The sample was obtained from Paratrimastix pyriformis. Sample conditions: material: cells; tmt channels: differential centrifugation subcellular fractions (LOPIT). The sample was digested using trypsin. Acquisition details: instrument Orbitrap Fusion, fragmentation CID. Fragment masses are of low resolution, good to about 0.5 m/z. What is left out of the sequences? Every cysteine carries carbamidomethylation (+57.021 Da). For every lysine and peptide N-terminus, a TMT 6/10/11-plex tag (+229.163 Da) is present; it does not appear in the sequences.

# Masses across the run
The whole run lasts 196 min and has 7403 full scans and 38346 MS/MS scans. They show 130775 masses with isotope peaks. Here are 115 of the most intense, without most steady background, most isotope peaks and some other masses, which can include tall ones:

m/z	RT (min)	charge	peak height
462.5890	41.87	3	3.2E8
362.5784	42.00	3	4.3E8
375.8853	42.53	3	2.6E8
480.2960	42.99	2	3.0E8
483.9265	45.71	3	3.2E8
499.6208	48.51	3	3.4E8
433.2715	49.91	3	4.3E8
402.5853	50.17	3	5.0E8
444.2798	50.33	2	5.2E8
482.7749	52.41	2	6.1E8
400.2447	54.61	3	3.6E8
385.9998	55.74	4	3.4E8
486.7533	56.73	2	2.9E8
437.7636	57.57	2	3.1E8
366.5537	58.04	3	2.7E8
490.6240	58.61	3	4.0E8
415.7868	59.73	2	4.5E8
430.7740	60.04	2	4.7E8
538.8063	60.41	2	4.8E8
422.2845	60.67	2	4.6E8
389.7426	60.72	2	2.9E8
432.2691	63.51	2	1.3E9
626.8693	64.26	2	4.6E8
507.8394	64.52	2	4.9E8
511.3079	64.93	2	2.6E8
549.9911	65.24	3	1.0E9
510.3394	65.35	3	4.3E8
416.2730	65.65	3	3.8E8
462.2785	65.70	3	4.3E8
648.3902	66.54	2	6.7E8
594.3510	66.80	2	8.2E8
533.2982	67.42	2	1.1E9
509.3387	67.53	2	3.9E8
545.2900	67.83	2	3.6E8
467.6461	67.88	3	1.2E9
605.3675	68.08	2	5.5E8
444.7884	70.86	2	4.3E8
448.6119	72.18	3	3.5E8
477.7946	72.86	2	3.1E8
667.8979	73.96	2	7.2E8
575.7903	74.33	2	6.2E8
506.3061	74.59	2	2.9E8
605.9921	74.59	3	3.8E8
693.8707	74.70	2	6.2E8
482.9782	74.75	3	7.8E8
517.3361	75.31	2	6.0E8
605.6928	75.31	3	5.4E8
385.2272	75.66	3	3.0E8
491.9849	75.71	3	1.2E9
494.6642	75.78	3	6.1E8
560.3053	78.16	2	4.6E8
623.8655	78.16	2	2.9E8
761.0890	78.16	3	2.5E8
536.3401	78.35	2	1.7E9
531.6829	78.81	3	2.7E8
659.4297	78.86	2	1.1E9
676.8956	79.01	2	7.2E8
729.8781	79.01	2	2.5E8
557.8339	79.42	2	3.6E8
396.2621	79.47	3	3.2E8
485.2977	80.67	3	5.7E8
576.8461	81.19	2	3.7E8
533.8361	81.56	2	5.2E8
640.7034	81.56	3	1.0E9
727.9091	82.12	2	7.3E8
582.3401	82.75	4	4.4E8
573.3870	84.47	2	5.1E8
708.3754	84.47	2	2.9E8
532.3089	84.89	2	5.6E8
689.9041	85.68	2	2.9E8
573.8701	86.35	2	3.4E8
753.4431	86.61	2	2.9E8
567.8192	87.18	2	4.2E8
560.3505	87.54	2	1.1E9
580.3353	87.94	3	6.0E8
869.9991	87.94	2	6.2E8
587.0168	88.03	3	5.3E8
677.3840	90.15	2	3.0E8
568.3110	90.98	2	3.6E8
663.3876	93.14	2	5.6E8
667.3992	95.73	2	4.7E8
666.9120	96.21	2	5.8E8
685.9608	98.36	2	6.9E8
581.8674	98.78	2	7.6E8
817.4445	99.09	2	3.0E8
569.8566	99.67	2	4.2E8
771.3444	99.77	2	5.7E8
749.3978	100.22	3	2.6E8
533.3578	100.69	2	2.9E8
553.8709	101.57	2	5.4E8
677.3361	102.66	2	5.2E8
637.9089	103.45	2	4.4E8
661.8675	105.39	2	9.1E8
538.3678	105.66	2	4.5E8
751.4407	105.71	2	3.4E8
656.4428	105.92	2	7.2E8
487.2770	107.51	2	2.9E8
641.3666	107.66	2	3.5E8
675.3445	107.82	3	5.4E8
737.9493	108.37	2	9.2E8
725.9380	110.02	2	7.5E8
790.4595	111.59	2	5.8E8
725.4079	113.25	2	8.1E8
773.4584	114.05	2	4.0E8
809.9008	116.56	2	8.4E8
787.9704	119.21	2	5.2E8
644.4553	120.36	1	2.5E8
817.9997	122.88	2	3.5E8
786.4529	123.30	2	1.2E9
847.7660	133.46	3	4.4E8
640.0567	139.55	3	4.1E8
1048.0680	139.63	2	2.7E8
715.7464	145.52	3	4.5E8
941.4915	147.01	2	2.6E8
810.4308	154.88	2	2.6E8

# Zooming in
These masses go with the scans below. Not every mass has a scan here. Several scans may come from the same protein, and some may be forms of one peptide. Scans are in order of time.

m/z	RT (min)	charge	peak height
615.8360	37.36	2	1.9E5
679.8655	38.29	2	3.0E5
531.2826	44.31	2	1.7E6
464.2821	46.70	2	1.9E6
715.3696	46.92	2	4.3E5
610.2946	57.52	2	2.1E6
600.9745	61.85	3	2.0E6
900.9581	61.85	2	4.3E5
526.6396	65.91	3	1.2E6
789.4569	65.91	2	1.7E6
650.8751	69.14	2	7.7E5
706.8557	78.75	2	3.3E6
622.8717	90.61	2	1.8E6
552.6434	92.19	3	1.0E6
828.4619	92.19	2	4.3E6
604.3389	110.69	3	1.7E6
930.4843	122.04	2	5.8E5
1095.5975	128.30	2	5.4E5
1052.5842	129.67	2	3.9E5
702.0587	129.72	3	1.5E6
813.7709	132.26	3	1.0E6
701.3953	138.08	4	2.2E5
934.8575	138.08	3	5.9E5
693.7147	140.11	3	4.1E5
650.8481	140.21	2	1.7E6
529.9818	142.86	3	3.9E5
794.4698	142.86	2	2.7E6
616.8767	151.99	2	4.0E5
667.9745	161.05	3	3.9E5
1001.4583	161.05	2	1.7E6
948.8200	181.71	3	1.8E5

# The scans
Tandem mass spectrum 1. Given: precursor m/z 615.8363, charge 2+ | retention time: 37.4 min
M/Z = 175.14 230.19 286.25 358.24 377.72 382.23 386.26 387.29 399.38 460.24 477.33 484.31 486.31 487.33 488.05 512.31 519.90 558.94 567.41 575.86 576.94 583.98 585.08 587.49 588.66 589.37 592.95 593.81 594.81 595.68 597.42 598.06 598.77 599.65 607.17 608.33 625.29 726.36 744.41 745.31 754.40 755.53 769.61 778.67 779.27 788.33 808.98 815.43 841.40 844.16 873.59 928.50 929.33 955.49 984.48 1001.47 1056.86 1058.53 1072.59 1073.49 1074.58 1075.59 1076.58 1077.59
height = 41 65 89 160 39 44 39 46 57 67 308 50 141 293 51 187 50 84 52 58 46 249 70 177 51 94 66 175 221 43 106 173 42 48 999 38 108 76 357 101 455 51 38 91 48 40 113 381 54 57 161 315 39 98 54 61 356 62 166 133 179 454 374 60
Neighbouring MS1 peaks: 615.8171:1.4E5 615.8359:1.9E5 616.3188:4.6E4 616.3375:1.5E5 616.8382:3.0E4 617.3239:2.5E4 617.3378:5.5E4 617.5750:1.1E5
What each peak is: 175.14 is y1 +R, 487.33 is y4 +ALQ, 873.59 is y7 +QEE, 358.24 is b1 +Q, 486.31 is b2 +Q, 744.41 is b4 +EE, 815.43 is b5 +A, 928.50 is b6 +L, 286.25 is y2-NH3, 597.42 is b3-H2O, 726.36 is b4-H2O, 587.49 is a3, 607.17 is precursor-H2O^2, 929.33 is b6+i
Possible sequences:
  QQEEALQR, tentative
  QQEEAIQR, tentative

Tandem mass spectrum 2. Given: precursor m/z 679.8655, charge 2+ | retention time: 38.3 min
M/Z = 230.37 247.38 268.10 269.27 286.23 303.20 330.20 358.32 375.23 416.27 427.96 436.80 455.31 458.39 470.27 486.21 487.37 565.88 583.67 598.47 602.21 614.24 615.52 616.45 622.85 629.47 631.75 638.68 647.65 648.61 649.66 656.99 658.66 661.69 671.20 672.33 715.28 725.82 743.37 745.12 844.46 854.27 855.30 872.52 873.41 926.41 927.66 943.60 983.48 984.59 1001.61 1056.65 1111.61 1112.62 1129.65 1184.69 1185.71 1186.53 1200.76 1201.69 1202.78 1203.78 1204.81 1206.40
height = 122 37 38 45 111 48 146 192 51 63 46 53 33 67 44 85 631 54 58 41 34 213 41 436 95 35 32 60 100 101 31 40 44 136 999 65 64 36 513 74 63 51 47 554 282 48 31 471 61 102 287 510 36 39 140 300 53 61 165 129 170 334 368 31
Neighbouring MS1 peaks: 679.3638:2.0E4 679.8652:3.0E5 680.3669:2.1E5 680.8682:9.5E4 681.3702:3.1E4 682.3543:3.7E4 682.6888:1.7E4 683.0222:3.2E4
What each peak is: 303.20 is y2 +QR, 416.27 is y3 +I, 487.37 is y4 +A, 616.45 is y5 +E, 1001.61 is y8 +QQE, 358.32 is b1 +Q, 486.21 is b2 +Q, 614.24 is b3 +Q, 743.37 is b4 +E, 872.52 is b5 +E, 943.60 is b6 +A, 1056.65 is b7 +I, 1184.69 is b8 +Q, 286.23 is y2-NH3, 470.27 is y4-NH3, 598.47 is y5-H2O, 983.48 is y8-H2O, 984.59 is y8-NH3, 330.20 is a1, 458.39 is a2, 671.20 is precursor-H2O^2, 873.41 is b5+i, 1185.71 is b8+i
Possible sequences:
  QQQEEAIQR, confident

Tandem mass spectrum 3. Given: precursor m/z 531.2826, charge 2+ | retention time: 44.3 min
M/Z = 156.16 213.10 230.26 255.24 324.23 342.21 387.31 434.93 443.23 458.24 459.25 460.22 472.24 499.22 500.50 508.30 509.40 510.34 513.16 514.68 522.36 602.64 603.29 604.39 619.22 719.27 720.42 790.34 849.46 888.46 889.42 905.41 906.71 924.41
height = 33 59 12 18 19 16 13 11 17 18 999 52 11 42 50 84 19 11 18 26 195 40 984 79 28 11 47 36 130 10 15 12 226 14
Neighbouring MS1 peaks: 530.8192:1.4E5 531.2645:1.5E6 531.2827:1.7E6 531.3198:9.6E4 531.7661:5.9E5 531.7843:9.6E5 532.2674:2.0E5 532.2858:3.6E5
What each peak is: 603.29 is y5, 459.25 is b3 +GGD, 790.34 is b6 +PYA, 522.36 is precursor-H2O^2, 460.22 is b3+i, 604.39 is y5+i
Possible sequences:
  GGDPYAPR, fairly confident

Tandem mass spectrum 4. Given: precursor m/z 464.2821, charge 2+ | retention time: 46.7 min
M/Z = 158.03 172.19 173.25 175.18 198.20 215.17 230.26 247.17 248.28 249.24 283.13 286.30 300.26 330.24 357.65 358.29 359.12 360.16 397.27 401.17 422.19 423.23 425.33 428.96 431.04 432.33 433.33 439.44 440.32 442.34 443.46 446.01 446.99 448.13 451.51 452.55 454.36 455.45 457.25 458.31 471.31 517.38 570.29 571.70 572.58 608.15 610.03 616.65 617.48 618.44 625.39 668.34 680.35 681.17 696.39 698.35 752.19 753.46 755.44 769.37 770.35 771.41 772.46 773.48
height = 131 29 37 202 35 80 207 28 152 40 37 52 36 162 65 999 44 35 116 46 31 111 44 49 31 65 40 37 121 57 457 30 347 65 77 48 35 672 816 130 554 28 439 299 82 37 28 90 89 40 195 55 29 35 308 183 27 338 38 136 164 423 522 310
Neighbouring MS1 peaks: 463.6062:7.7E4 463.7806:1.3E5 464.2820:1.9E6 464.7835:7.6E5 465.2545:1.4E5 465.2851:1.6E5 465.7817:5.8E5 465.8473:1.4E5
What each peak is: 175.18 is y1 +R, 457.25 is y5, 570.29 is y6 +I, 358.29 is b1 +Q, 471.31 is b2 +I, 625.39 is b4 +PG, 696.39 is b5 +A, 753.46 is b6 +G, 158.03 is y1-NH3, 215.17 is y2-NH3, 440.32 is y5-NH3, 454.36 is b2-NH3, 330.24 is a1, 443.46 is a2, 455.45 is precursor-H2O^2, 359.12 is b1+i, 458.31 is y5+i
Possible sequences:
  QIPGAGR, fairly confident

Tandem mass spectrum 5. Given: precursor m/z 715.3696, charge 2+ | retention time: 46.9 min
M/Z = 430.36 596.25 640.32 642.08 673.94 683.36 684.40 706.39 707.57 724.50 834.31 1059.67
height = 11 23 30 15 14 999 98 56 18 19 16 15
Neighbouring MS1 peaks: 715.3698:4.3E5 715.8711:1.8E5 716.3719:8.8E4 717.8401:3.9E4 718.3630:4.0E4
What each peak is: 596.25 is y6, 430.36 is b2 +AE
Possible sequences:
  AEM[Oxidation]EQPGAPVR, fairly confident

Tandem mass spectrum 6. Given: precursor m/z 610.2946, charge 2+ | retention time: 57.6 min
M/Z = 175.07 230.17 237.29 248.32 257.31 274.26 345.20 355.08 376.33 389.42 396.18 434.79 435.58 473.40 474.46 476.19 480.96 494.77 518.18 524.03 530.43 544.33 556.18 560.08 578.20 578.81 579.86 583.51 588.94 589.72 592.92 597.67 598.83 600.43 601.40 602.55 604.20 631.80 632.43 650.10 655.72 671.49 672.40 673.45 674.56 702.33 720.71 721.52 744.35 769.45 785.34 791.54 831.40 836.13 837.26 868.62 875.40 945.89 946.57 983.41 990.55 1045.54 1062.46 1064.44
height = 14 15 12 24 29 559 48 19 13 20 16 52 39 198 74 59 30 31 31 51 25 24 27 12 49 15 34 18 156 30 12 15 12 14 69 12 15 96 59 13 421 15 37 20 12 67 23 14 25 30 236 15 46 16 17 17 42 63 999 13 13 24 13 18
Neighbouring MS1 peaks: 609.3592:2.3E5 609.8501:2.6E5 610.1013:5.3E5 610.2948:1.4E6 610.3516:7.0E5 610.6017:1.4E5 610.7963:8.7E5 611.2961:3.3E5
What each peak is: 274.26 is y2 +VR, 518.18 is y4 +ED, 744.35 is y6 +PE, 875.40 is y7 +M, 345.20 is b1 +D, 476.19 is b2 +M, 702.33 is b4 +PE, 831.40 is b5 +E, 946.57 is b6 +D, 1045.54 is b7 +V, 601.40 is precursor-H2O^2
Possible sequences:
  DMPEEDVR, confident

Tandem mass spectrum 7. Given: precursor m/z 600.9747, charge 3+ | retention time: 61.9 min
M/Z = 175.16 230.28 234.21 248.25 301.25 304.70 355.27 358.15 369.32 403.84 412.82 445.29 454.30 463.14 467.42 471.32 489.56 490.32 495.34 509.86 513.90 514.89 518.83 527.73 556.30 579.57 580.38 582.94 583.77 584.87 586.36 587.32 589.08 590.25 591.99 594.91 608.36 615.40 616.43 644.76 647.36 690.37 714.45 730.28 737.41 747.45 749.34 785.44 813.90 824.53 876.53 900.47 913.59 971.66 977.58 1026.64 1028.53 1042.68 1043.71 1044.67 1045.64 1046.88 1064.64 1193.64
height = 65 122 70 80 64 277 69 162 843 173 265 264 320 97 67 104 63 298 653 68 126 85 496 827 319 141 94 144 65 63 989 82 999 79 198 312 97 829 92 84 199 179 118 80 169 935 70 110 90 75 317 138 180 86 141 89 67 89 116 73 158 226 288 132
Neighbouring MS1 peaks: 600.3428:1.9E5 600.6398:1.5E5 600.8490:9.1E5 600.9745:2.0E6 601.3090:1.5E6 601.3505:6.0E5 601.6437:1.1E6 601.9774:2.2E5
What each peak is: 175.16 is y1 +R, 490.32 is y3 +WE, 690.37 is y5 +TV, 747.45 is y6 +G, 876.53 is y7 +E, 977.58 is y8 +T, 489.56 is y8^2, 1064.64 is y9 +S, 1193.64 is y10 +E, 358.15 is b1 +Q, 495.34 is b2 +H, 248.25 is b2^2, 608.36 is b3 +L, 304.70 is b3^2, 737.41 is b4 +E, 369.32 is b4^2, 824.53 is b5 +S, 412.82 is b5^2, 463.14 is b6^2 +T, 527.73 is b7^2 +E, 556.30 is b8^2 +G, 749.34 is b11^2 +TVW, 813.90 is b12^2 +E, 454.30 is b6-H2O^2, 518.83 is b7-H2O^2, 647.36 is b10-H2O^2, 467.42 is a2, 594.91 is precursor-H2O^3
Possible sequences:
  QHLESTEGTVWER, confident

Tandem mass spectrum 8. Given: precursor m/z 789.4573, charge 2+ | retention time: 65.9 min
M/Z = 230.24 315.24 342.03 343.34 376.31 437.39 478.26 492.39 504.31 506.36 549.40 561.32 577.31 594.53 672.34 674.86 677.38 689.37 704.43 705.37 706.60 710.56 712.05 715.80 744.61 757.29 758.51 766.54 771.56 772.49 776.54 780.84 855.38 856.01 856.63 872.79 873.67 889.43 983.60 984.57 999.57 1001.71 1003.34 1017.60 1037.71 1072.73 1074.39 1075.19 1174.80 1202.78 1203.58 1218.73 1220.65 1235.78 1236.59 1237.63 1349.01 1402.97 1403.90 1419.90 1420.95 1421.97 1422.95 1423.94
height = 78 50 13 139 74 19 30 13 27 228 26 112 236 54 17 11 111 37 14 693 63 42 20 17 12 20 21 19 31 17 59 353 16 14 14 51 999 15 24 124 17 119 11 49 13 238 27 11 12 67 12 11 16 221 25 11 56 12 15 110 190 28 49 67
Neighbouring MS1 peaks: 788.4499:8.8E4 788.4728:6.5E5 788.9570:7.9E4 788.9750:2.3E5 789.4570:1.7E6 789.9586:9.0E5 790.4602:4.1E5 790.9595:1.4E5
What each peak is: 376.31 is y1 +K, 504.31 is y2 +Q, 561.32 is y3 +G, 689.37 is y4 +Q, 776.54 is y5 +S, 873.67 is y6 +P, 1001.71 is y7 +Q, 1072.73 is y8 +A, 1235.78 is y9 +Y, 343.34 is b1 +L, 506.36 is b2 +Y, 577.31 is b3 +A, 705.37 is b4 +Q, 1017.60 is b7 +PSQ, 1202.78 is b9 +GQ, 758.51 is y5-H2O, 983.60 is y7-H2O, 984.57 is y7-NH3, 315.24 is a1, 478.26 is a2, 549.40 is a3, 677.38 is a4, 780.84 is precursor-H2O^2, 1203.58 is b9+i, 1236.59 is y9+i
Possible sequences:
  LYAQPSQGQK, confident

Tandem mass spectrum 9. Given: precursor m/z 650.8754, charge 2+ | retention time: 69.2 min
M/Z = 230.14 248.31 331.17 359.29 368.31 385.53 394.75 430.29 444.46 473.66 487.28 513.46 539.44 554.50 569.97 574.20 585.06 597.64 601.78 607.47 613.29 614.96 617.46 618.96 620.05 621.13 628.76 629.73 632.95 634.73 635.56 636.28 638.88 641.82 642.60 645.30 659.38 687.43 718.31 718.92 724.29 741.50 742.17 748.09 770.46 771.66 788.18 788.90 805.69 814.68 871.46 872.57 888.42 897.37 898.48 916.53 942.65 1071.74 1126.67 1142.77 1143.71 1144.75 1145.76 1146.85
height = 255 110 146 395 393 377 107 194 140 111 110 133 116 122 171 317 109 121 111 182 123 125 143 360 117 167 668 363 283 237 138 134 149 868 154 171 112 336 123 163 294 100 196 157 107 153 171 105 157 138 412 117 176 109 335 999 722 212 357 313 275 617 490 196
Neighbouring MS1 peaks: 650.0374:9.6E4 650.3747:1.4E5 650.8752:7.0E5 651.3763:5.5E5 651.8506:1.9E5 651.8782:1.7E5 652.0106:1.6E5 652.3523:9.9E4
What each peak is: 385.53 is y3 +PLR, 513.46 is y4 +Q, 814.68 is y7 +SLT, 871.46 is y8 +G, 942.65 is y9 +A, 359.29 is b1 +E, 430.29 is b2 +A, 487.28 is b3 +G, 574.20 is b4 +S, 687.43 is b5 +L, 916.53 is b7 +TQ, 1126.67 is b9 +PL, 770.46 is b6-H2O, 898.48 is b7-H2O, 331.17 is a1, 641.82 is precursor-H2O^2, 872.57 is y8+i
Possible sequences:
  EAGSLTQPLR, confident

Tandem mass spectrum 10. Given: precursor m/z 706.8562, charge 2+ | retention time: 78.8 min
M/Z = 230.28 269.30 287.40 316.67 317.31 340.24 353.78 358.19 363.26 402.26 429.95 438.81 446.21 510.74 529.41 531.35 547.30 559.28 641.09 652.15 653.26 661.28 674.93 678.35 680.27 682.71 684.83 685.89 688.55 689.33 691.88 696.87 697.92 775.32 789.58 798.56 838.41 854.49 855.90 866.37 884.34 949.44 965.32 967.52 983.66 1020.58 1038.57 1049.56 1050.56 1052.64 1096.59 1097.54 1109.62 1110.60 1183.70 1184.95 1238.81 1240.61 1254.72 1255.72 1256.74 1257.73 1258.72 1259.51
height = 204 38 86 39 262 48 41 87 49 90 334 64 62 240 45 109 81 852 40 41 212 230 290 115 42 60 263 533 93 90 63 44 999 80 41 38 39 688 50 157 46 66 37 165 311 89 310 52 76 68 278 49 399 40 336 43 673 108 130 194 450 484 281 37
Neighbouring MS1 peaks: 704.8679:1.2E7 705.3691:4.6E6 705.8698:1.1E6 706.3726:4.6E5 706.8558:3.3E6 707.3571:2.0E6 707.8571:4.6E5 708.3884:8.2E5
What each peak is: 446.21 is y4, 547.30 is y5 +T, 854.49 is y7 +FC, 983.66 is y8 +E, 1096.59 is y9 +L, 317.31 is b1 +S, 559.28 is b3 +LE, 866.37 is b5 +FC, 967.52 is b6 +T, 1038.57 is b7 +A, 1109.62 is b8 +A, 1238.81 is b9 +E, 358.19 is y3-NH3, 529.41 is y5-H2O, 688.55 is b4-H2O, 949.44 is b6-H2O, 1020.58 is b7-H2O, 402.26 is a2, 531.35 is a3, 838.41 is a5, 697.92 is precursor-H2O^2, 1097.54 is y9+i, 1110.60 is b8+i
Possible sequences:
  SLEFCTAAER, confident

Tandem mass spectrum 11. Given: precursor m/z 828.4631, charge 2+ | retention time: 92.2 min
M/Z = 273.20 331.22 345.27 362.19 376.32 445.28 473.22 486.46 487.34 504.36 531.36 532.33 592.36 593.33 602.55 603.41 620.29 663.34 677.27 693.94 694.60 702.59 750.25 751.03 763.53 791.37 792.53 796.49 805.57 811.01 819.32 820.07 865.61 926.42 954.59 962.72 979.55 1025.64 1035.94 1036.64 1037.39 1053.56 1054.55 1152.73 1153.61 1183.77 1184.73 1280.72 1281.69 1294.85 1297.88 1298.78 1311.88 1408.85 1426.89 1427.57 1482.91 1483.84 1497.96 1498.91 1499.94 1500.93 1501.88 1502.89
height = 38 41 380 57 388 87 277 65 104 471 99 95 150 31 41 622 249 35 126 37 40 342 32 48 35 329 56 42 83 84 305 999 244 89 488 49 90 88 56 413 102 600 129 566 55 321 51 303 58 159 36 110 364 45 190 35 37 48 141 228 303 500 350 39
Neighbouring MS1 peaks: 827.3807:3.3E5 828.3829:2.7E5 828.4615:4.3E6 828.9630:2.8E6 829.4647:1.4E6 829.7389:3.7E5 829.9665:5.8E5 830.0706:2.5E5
What each peak is: 376.32 is y1 +K, 504.36 is y2 +Q, 603.41 is y3 +V, 702.59 is y4 +V, 865.61 is y5 +Y, 979.55 is y6 +N, 1036.64 is y7 +G, 1183.77 is y8 +F, 1311.88 is y9 +Q, 345.27 is b1 +D, 473.22 is b2 +Q, 620.29 is b3 +F, 677.27 is b4 +G, 791.37 is b5 +N, 954.59 is b6 +Y, 1053.56 is b7 +V, 1152.73 is b8 +V, 1280.72 is b9 +Q, 486.46 is y2-H2O, 487.34 is y2-NH3, 962.72 is y6-NH3, 1294.85 is y9-NH3, 445.28 is a2, 592.36 is a3, 763.53 is a5, 926.42 is a6, 1025.64 is a7, 819.32 is precursor-H2O^2, 792.53 is b5+i, 1054.55 is b7+i, 1153.61 is b8+i, 1184.73 is y8+i, 1281.69 is b9+i
Possible sequences:
  DQFGNYVVQK, confident

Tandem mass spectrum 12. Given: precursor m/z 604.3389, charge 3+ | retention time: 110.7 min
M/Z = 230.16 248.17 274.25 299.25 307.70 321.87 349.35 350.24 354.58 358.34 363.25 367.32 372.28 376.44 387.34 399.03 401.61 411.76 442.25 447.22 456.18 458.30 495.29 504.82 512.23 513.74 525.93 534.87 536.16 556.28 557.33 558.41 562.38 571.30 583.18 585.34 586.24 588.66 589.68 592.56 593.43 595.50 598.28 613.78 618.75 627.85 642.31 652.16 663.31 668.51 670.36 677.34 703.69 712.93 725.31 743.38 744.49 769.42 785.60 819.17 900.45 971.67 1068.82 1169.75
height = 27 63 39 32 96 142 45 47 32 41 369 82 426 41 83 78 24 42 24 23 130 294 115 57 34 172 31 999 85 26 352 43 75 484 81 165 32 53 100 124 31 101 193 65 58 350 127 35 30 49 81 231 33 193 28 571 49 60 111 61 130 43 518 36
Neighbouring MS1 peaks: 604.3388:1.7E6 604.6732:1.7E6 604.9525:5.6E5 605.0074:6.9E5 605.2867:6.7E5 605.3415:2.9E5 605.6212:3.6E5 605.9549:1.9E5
What each peak is: 274.25 is y2 +VR, 387.34 is y3 +L, 458.30 is y4 +A, 557.33 is y5 +V, 670.36 is y6 +L, 785.60 is y7 +D, 900.45 is y8 +D, 971.67 is y9 +A, 534.87 is y10^2 +P, 1169.75 is y11 +T, 585.34 is y11^2, 367.32 is b1 +H, 495.29 is b2 +Q, 248.17 is b2^2, 642.31 is b3 +F, 321.87 is b3^2, 743.38 is b4 +T, 372.28 is b4^2, 456.18 is b6^2 +PA, 513.74 is b7^2 +D, 571.30 is b8^2 +D, 627.85 is b9^2 +L, 677.34 is b10^2 +V, 712.93 is b11^2 +A, 769.42 is b12^2 +L, 819.17 is b13^2 +V, 725.31 is b4-H2O, 504.82 is b7-H2O^2, 618.75 is b9-H2O^2, 598.28 is precursor-H2O^3, 558.41 is y5+i, 744.49 is b4+i
Possible sequences:
  HQFTPADDLVALVR, confident

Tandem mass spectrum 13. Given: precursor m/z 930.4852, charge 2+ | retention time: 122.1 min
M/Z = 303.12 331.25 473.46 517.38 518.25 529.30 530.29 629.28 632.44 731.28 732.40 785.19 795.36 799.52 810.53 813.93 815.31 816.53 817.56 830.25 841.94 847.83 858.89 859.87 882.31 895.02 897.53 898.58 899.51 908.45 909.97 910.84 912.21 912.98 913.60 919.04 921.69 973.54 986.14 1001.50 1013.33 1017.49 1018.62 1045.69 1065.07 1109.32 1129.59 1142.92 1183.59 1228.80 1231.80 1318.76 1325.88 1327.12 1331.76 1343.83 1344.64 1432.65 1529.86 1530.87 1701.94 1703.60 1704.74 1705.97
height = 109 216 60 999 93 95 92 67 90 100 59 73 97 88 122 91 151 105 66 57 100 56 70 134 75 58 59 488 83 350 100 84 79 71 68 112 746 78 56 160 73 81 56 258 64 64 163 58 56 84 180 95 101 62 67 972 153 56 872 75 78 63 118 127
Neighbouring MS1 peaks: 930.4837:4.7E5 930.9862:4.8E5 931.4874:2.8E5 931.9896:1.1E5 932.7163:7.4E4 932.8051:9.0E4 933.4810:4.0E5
What each peak is: 517.38 is y5, 632.44 is y6 +D, 731.28 is y7 +V, 1045.69 is y9 +WQ, 1231.80 is y10 +W, 1318.76 is y11 +S, 1432.65 is y12 +N, 1529.86 is y13 +P, 331.25 is b1 +T, 629.28 is b4 +PNS, 815.31 is b5 +W, 1001.50 is b6 +W, 1129.59 is b7 +Q, 1228.80 is b8 +V, 1343.83 is b9 +D, 1325.88 is b9-H2O, 303.12 is a1, 973.54 is a6, 921.69 is precursor-H2O^2, 518.25 is y5+i, 732.40 is y7+i, 1344.64 is b9+i, 1530.87 is y13+i
Possible sequences:
  TPNSWWQVDLGATR, confident

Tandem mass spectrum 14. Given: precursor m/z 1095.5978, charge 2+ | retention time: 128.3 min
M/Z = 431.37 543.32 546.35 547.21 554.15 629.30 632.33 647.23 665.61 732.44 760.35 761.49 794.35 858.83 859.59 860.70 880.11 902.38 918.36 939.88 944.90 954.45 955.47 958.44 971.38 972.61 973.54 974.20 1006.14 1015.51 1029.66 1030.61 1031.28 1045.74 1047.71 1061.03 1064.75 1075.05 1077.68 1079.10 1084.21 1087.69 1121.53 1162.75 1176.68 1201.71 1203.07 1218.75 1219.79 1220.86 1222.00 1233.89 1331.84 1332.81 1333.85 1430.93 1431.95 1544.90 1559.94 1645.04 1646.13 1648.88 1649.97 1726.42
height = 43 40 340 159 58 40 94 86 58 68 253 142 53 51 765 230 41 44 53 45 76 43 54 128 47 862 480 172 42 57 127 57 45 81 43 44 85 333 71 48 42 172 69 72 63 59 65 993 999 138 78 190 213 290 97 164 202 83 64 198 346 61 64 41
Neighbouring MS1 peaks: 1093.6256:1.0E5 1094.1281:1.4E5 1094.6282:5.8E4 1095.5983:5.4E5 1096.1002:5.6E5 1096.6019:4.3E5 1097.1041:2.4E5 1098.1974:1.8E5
What each peak is: -
Possible sequences: no confident match

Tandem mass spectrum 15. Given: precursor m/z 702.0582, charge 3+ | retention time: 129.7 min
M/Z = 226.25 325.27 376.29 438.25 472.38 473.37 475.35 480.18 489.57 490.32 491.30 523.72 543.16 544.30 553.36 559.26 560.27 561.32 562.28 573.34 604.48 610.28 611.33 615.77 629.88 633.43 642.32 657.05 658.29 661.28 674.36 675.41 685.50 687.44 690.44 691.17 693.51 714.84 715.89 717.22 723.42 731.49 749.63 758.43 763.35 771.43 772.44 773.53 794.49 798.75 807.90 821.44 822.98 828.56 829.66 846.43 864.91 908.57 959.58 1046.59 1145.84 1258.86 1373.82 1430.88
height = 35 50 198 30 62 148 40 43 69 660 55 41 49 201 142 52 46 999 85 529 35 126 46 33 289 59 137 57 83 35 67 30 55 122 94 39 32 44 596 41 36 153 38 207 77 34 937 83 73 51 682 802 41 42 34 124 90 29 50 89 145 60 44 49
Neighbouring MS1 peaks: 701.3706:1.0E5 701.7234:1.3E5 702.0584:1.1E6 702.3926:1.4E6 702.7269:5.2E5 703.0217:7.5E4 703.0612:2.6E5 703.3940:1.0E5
What each peak is: 376.29 is y1 +K, 490.32 is y2 +N, 561.32 is y3 +A, 674.36 is y4 +I, 731.49 is y5 +G, 846.43 is y6 +D, 959.58 is y7 +L, 642.32 is y10^2 +PQV, 658.29 is b3 +NQW, 821.44 is b4 +Y, 1046.59 is b6 +PQ, 573.34 is b7^2 +V, 629.88 is b8^2 +L, 1373.82 is b9 +D, 687.44 is b9^2, 1430.88 is b10 +G, 715.89 is b10^2, 772.44 is b11^2 +I, 807.90 is b12^2 +A, 864.91 is b13^2 +N, 473.37 is y2-NH3, 544.30 is y3-NH3, 828.56 is y6-H2O, 633.43 is y10-H2O^2, 491.30 is y2+i, 562.28 is y3+i, 675.41 is y4+i
Possible sequences:
  NQWYPQVLDGIANK, confident

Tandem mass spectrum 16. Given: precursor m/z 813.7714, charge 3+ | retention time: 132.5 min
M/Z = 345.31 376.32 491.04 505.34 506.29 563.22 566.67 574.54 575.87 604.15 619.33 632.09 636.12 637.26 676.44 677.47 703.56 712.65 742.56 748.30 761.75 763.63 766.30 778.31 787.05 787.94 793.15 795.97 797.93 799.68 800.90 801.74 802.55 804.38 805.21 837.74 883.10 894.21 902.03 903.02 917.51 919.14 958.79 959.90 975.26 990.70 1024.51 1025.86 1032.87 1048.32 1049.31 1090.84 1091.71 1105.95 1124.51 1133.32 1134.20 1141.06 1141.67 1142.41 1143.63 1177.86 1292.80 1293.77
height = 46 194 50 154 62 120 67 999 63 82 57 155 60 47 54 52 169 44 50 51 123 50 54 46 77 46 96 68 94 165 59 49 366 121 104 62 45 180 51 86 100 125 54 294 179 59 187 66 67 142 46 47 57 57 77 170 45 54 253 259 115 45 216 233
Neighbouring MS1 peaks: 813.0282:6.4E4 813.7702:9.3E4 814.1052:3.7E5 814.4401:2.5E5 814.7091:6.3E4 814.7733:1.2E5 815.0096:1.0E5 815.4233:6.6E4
What each peak is: 604.15 is y5, 574.54 is y8^2 +GKE, 632.09 is y9^2 +D, 761.75 is y11^2 +ME, 563.22 is b3 +DFA, 676.44 is b4 +L, 804.38 is b5 +Q, 917.51 is b6 +L, 975.26 is b13^2, 1133.32 is b16^2 +TSQ
Possible sequences:
  DFALQLMEDGKEITSQR, confident

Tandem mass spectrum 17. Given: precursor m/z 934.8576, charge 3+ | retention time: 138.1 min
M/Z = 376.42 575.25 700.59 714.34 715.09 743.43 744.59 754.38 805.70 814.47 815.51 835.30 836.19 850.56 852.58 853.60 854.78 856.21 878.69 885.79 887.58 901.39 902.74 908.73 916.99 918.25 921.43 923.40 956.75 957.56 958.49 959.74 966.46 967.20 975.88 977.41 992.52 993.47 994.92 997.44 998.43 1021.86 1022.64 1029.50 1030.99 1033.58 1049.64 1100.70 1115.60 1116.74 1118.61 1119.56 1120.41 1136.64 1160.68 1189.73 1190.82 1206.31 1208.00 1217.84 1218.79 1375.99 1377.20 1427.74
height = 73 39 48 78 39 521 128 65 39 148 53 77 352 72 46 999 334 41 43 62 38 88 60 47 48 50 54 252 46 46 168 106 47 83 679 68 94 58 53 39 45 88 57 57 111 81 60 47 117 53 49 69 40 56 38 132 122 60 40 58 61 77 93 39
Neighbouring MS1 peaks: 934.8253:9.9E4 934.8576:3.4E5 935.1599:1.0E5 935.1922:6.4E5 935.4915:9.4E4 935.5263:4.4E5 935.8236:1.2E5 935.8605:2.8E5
What each peak is: 575.25 is y5, 743.43 is y7 +PA, 814.47 is y8 +A, 901.39 is y9 +S, 958.49 is y10 +G, 1029.50 is y11 +A, 1100.70 is y12 +A, 1427.74 is y15 +PTE, 714.34 is y15^2, 975.88 is y21^2, 754.38 is b5, 853.60 is b6 +V, 1217.84 is b10, 1375.99 is b12 +GT, 887.58 is b16^2, 923.40 is b17^2 +A, 1030.99 is b20^2 +GSA, 1021.86 is b20-H2O^2, 1189.73 is a10, 744.59 is y7+i, 815.51 is y8+i, 854.78 is b6+i
Possible sequences:
  IQLGLVPPGIGTPTEAAGSAPAGETLR, fairly confident

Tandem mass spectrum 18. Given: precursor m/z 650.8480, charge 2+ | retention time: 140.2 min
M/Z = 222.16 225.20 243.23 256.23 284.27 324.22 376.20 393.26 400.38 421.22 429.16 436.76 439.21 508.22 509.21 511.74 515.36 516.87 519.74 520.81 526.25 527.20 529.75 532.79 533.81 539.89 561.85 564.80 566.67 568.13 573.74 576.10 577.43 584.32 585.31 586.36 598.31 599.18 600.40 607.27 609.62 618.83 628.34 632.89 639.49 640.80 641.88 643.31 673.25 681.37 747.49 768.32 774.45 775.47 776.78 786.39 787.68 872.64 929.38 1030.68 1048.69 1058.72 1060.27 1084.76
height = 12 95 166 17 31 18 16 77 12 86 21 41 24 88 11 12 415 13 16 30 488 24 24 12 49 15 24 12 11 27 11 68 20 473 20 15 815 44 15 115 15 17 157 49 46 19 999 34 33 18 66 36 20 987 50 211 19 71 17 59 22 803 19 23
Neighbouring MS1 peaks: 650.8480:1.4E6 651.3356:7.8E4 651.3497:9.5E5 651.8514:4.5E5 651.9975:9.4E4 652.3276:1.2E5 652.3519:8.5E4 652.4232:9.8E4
What each peak is: 243.23 is y2 +HS, 429.16 is y3 +W, 526.25 is y4 +P, 673.25 is y5 +F, 786.39 is y6 +L, 515.36 is b3 +GLD, 628.34 is b4 +L, 775.47 is b5 +F, 872.64 is b6 +P, 1058.72 is b7 +W, 598.31 is b8^2 +H, 225.20 is y2-H2O, 768.32 is y6-H2O, 747.49 is a5, 1030.68 is a7, 508.22 is y4-H2O or y8^2, 641.88 is precursor-H2O^2, 527.20 is y4+i
Possible sequences:
  GLDLFPWHS, confident

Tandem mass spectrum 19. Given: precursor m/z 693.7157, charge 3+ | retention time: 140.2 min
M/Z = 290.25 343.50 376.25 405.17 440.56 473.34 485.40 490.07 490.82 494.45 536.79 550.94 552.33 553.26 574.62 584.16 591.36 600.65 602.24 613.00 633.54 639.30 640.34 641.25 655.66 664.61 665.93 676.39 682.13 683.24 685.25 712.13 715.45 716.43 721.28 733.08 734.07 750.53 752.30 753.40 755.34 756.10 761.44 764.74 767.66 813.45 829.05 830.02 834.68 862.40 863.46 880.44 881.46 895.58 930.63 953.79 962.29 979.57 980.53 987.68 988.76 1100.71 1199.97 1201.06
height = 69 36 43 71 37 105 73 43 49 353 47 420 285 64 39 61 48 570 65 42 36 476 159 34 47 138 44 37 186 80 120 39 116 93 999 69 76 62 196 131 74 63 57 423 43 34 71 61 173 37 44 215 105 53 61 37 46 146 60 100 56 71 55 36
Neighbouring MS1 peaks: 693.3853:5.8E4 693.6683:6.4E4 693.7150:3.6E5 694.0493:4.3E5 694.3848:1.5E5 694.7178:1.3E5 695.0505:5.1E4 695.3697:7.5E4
What each peak is: 290.25 is y2 +DR, 405.17 is y3 +D, 552.33 is y4 +F, 639.30 is y5 +S, 752.30 is y6 +L, 880.44 is y7 +Q, 979.57 is y8 +V, 715.45 is b5, 930.63 is b7 +SQ, 987.68 is b8 +G, 494.45 is b8^2, 1100.71 is b9 +L, 550.94 is b9^2, 600.65 is b10^2 +V, 664.61 is b11^2 +Q, 721.28 is b12^2 +L, 764.74 is b13^2 +S, 895.58 is b15^2 +FD, 862.40 is y7-H2O, 863.46 is y7-NH3, 473.34 is a3, 553.26 is y4+i, 640.34 is y5+i, 881.46 is y7+i, 980.53 is y8+i, 988.76 is b8+i
Possible sequences:
  LTGTLSQGLVQLSFDDR, confident

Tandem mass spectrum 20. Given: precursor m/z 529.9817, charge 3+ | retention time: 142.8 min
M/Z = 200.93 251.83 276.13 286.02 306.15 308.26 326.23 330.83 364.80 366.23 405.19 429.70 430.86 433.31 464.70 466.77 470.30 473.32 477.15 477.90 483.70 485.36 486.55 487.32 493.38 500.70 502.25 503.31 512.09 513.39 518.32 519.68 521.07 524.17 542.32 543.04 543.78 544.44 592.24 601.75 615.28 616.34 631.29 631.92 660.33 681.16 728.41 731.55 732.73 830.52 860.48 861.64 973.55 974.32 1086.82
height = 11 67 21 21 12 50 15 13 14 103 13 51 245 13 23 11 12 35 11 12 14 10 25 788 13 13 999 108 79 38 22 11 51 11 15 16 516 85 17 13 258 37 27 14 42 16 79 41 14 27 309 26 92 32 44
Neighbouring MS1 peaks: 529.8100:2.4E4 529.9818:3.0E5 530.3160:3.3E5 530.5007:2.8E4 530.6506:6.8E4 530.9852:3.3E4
What each peak is: 276.13 is y2 +TR, 502.25 is y4 +PE, 251.83 is y4^2, 615.28 is y5 +L, 308.26 is y5^2, 728.41 is y6 +I, 429.70 is y7^2 +E, 464.70 is y8^2 +A, 513.39 is b3 +GLI, 660.33 is b4 +F, 731.55 is b5 +A, 366.23 is b5^2, 860.48 is b6 +E, 430.86 is b6^2, 973.55 is b7 +I, 487.32 is b7^2, 543.78 is b8^2 +L, 503.31 is y4+i, 616.34 is y5+i, 732.73 is b5+i, 861.64 is b6+i
Possible sequences:
  GLIFAEILPETR, confident

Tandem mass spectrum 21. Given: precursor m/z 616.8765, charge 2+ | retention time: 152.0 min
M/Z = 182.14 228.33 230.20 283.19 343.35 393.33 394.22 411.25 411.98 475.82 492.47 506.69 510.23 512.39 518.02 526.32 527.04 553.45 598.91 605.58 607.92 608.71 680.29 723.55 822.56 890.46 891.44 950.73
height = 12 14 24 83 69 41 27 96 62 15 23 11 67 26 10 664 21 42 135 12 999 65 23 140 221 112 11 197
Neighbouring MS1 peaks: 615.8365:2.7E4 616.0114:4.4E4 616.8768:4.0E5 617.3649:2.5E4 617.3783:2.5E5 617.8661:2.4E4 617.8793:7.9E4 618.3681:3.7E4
What each peak is: 182.14 is y1 +Y, 283.19 is y2 +T, 411.25 is y3 +Q, 510.23 is y4 +V, 680.29 is y6 +GL, 890.46 is y8 +PL, 343.35 is b1 +L, 553.45 is b3 +PL, 723.55 is b5 +GL, 822.56 is b6 +V, 950.73 is b7 +Q, 393.33 is y3-H2O, 607.92 is precursor-H2O^2, 891.44 is y8+i
Possible sequences:
  LPLGLVQTY, confident

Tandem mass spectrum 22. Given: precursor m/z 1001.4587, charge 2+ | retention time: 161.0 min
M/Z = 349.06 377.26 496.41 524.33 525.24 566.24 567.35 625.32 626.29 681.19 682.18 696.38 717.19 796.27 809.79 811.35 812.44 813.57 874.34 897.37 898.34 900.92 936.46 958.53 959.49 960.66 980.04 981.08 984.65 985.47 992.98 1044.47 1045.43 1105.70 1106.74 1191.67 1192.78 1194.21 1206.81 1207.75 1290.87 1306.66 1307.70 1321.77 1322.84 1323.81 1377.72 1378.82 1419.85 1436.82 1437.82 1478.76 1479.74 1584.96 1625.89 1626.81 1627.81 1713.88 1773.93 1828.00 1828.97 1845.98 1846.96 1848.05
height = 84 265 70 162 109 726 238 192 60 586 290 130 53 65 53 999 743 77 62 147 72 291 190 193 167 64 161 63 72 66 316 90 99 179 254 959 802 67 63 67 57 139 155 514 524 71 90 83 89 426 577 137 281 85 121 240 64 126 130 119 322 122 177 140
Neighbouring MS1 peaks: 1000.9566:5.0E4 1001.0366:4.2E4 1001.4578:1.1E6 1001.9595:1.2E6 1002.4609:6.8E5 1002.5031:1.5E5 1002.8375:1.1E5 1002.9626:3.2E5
What each peak is: 566.24 is y4, 681.19 is y5 +D, 796.27 is y6 +D, 897.37 is y7 +T, 1044.47 is y8 +F, 1191.67 is y9 +F, 1306.66 is y10 +D, 1377.72 is y11 +A, 1478.76 is y12 +T, 1625.89 is y13 +F, 377.26 is b1 +F, 524.33 is b2 +F, 625.32 is b3 +T, 696.38 is b4 +A, 811.35 is b5 +D, 958.53 is b6 +F, 1105.70 is b7 +F, 1206.81 is b8 +T, 1321.77 is b9 +D, 1436.82 is b10 +D, 1828.00 is b13 +FED, 496.41 is a2, 567.35 is y4+i, 626.29 is b3+i, 682.18 is y5+i, 898.34 is y7+i, 1192.78 is y9+i, 1322.84 is b9+i, 1378.82 is y11+i
Possible sequences:
  FFTADFFTDDFEDR, confident

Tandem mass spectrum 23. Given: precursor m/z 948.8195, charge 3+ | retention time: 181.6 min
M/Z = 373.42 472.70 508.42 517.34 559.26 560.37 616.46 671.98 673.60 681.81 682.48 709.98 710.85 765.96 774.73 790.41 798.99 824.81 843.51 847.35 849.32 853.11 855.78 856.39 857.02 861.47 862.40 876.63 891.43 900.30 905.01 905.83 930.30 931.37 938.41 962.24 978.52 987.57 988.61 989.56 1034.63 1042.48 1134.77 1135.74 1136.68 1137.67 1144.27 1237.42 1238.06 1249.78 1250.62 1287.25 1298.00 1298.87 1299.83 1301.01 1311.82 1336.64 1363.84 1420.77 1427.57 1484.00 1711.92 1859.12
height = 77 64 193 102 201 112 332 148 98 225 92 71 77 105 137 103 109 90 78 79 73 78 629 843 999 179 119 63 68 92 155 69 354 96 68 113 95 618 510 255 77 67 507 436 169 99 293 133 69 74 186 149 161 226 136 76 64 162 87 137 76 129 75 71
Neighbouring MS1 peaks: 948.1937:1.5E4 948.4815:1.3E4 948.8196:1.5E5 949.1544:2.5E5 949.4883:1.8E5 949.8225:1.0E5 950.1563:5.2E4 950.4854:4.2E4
What each peak is: 373.42 is y3 +VVR, 559.26 is y4 +W, 987.57 is y8, 1134.77 is y9 +F, 790.41 is b6, 861.47 is b7 +A, 962.24 is b8 +T, 517.34 is b9^2 +A, 1249.78 is b11 +SE, 681.81 is b12^2 +L, 774.73 is b14^2 +GQ, 856.39 is b15^2 +Y, 843.51 is b7-H2O, 862.40 is b7+i, 1135.74 is y9+i
Possible sequences:
  GGDETTATASELGQYFPAFLWVVR, fairly confident

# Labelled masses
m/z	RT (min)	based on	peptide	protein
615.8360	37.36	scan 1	QQEEALQR (only a guess)	Protein kinase domain-containing protein (A0ABQ8UC94), if the peptide is right
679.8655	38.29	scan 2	QQQEEAIQR	Protein kinase domain-containing protein (A0ABQ8UC94)
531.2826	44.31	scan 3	GGDPYAPR	RRM domain-containing protein (A0ABQ8UNL8)
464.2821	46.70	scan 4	QIPGAGR	RRM domain-containing protein (A0ABQ8UNL8)
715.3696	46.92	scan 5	AEM[Oxidation]EQPGAPVR	RRM domain-containing protein (A0ABQ8UNL8)
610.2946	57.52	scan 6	DMPEEDVR	RRM domain-containing protein (A0ABQ8UNL8)
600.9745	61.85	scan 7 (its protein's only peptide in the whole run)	QHLESTEGTVWER	Clathrin light chain (A0ABQ8UPM2) (rests on one peptide)
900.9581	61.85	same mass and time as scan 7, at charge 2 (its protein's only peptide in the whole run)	QHLESTEGTVWER	Clathrin light chain (A0ABQ8UPM2) (rests on one peptide)
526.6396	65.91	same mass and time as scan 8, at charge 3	LYAQPSQGQK	Guanylate-binding protein 2 (A0ABQ8ULM7)
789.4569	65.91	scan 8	LYAQPSQGQK	Guanylate-binding protein 2 (A0ABQ8ULM7)
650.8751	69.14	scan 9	EAGSLTQPLR	RRM domain-containing protein (A0ABQ8UNL8)
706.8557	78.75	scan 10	SLEFCTAAER	Pumilio 5 (A0ABQ8UDS5)
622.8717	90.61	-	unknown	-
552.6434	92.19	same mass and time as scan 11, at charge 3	DQFGNYVVQK	Pumilio 5 (A0ABQ8UDS5)
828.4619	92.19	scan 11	DQFGNYVVQK	Pumilio 5 (A0ABQ8UDS5)
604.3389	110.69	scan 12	HQFTPADDLVALVR	Protein kinase domain-containing protein (A0ABQ8UC94)
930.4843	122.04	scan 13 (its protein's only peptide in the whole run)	TPNSWWQVDLGATR	E3 ubiquitin-protein ligase HECTD1 (A0ABQ8UEZ9) (rests on one peptide)
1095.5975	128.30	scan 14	unknown	-
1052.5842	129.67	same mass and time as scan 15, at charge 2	NQWYPQVLDGIANK	S-adenosyl-L-methionine-dependent methyltransferase (A0ABQ8UK66)
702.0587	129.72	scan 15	NQWYPQVLDGIANK	S-adenosyl-L-methionine-dependent methyltransferase (A0ABQ8UK66)
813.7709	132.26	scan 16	DFALQLMEDGKEITSQR	Guanylate-binding protein 2 (A0ABQ8ULM7)
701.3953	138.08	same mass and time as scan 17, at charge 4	IQLGLVPPGIGTPTEAAGSAPAGETLR	Vacuolar protein sorting-associated protein 13 (A0ABQ8UMH0)
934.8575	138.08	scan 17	IQLGLVPPGIGTPTEAAGSAPAGETLR	Vacuolar protein sorting-associated protein 13 (A0ABQ8UMH0)
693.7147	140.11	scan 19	LTGTLSQGLVQLSFDDR	Vacuolar protein sorting-associated protein 13 (A0ABQ8UMH0)
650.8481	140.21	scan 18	GLDLFPWHS	Protein kinase domain-containing protein (A0ABQ8UC94)
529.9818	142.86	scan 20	GLIFAEILPETR	Pumilio 5 (A0ABQ8UDS5)
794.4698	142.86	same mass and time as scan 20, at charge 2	GLIFAEILPETR	Pumilio 5 (A0ABQ8UDS5)
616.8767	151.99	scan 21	LPLGLVQTY	Vacuolar protein sorting-associated protein 13 (A0ABQ8UMH0)
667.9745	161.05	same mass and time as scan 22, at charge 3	FFTADFFTDDFEDR	S-adenosyl-L-methionine-dependent methyltransferase (A0ABQ8UK66)
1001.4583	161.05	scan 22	FFTADFFTDDFEDR	S-adenosyl-L-methionine-dependent methyltransferase (A0ABQ8UK66)
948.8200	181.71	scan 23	GGDETTATASELGQYFPAFLWVVR	Guanylate-binding protein 2 (A0ABQ8ULM7)

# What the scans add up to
- Scans 2, 12 and 18: 3 peptides of Protein kinase domain-containing protein (PAPYR_8957, A0ABQ8UC94). These scans cover residues 89-97, 709-722 and 778-786 of its 786 residues. Scan 1 may belong here too.
- Scans 3, 4, 5, 6 and 9: 5 peptides of RRM domain-containing protein (PAPYR_3030, A0ABQ8UNL8). These scans cover residues 116-123, 290-297, 339-349, 482-488 and 580-589 of its 1155 residues.
- Scans 8, 16 and 23: 3 peptides of Guanylate-binding protein 2 (PAPYR_4649, A0ABQ8ULM7). These scans cover residues 166-175 and 179-219 of its 611 residues.
- Scans 10, 11 and 20: 3 peptides of Pumilio 5 (PAPYR_7762, A0ABQ8UDS5). These scans cover residues 563-574, 790-799 and 819-828 of its 916 residues.
- Scans 15 and 22: 2 peptides of S-adenosyl-L-methionine-dependent methyltransferase (PAPYR_6215, A0ABQ8UK66). These scans cover residues 55-68 and 119-132 of its 284 residues.
- Scans 17, 19 and 21: 3 peptides of Vacuolar protein sorting-associated protein 13 (PAPYR_3397, A0ABQ8UMH0). These scans cover residues 977-985, 1186-1212 and 1850-1866 of its 2118 residues.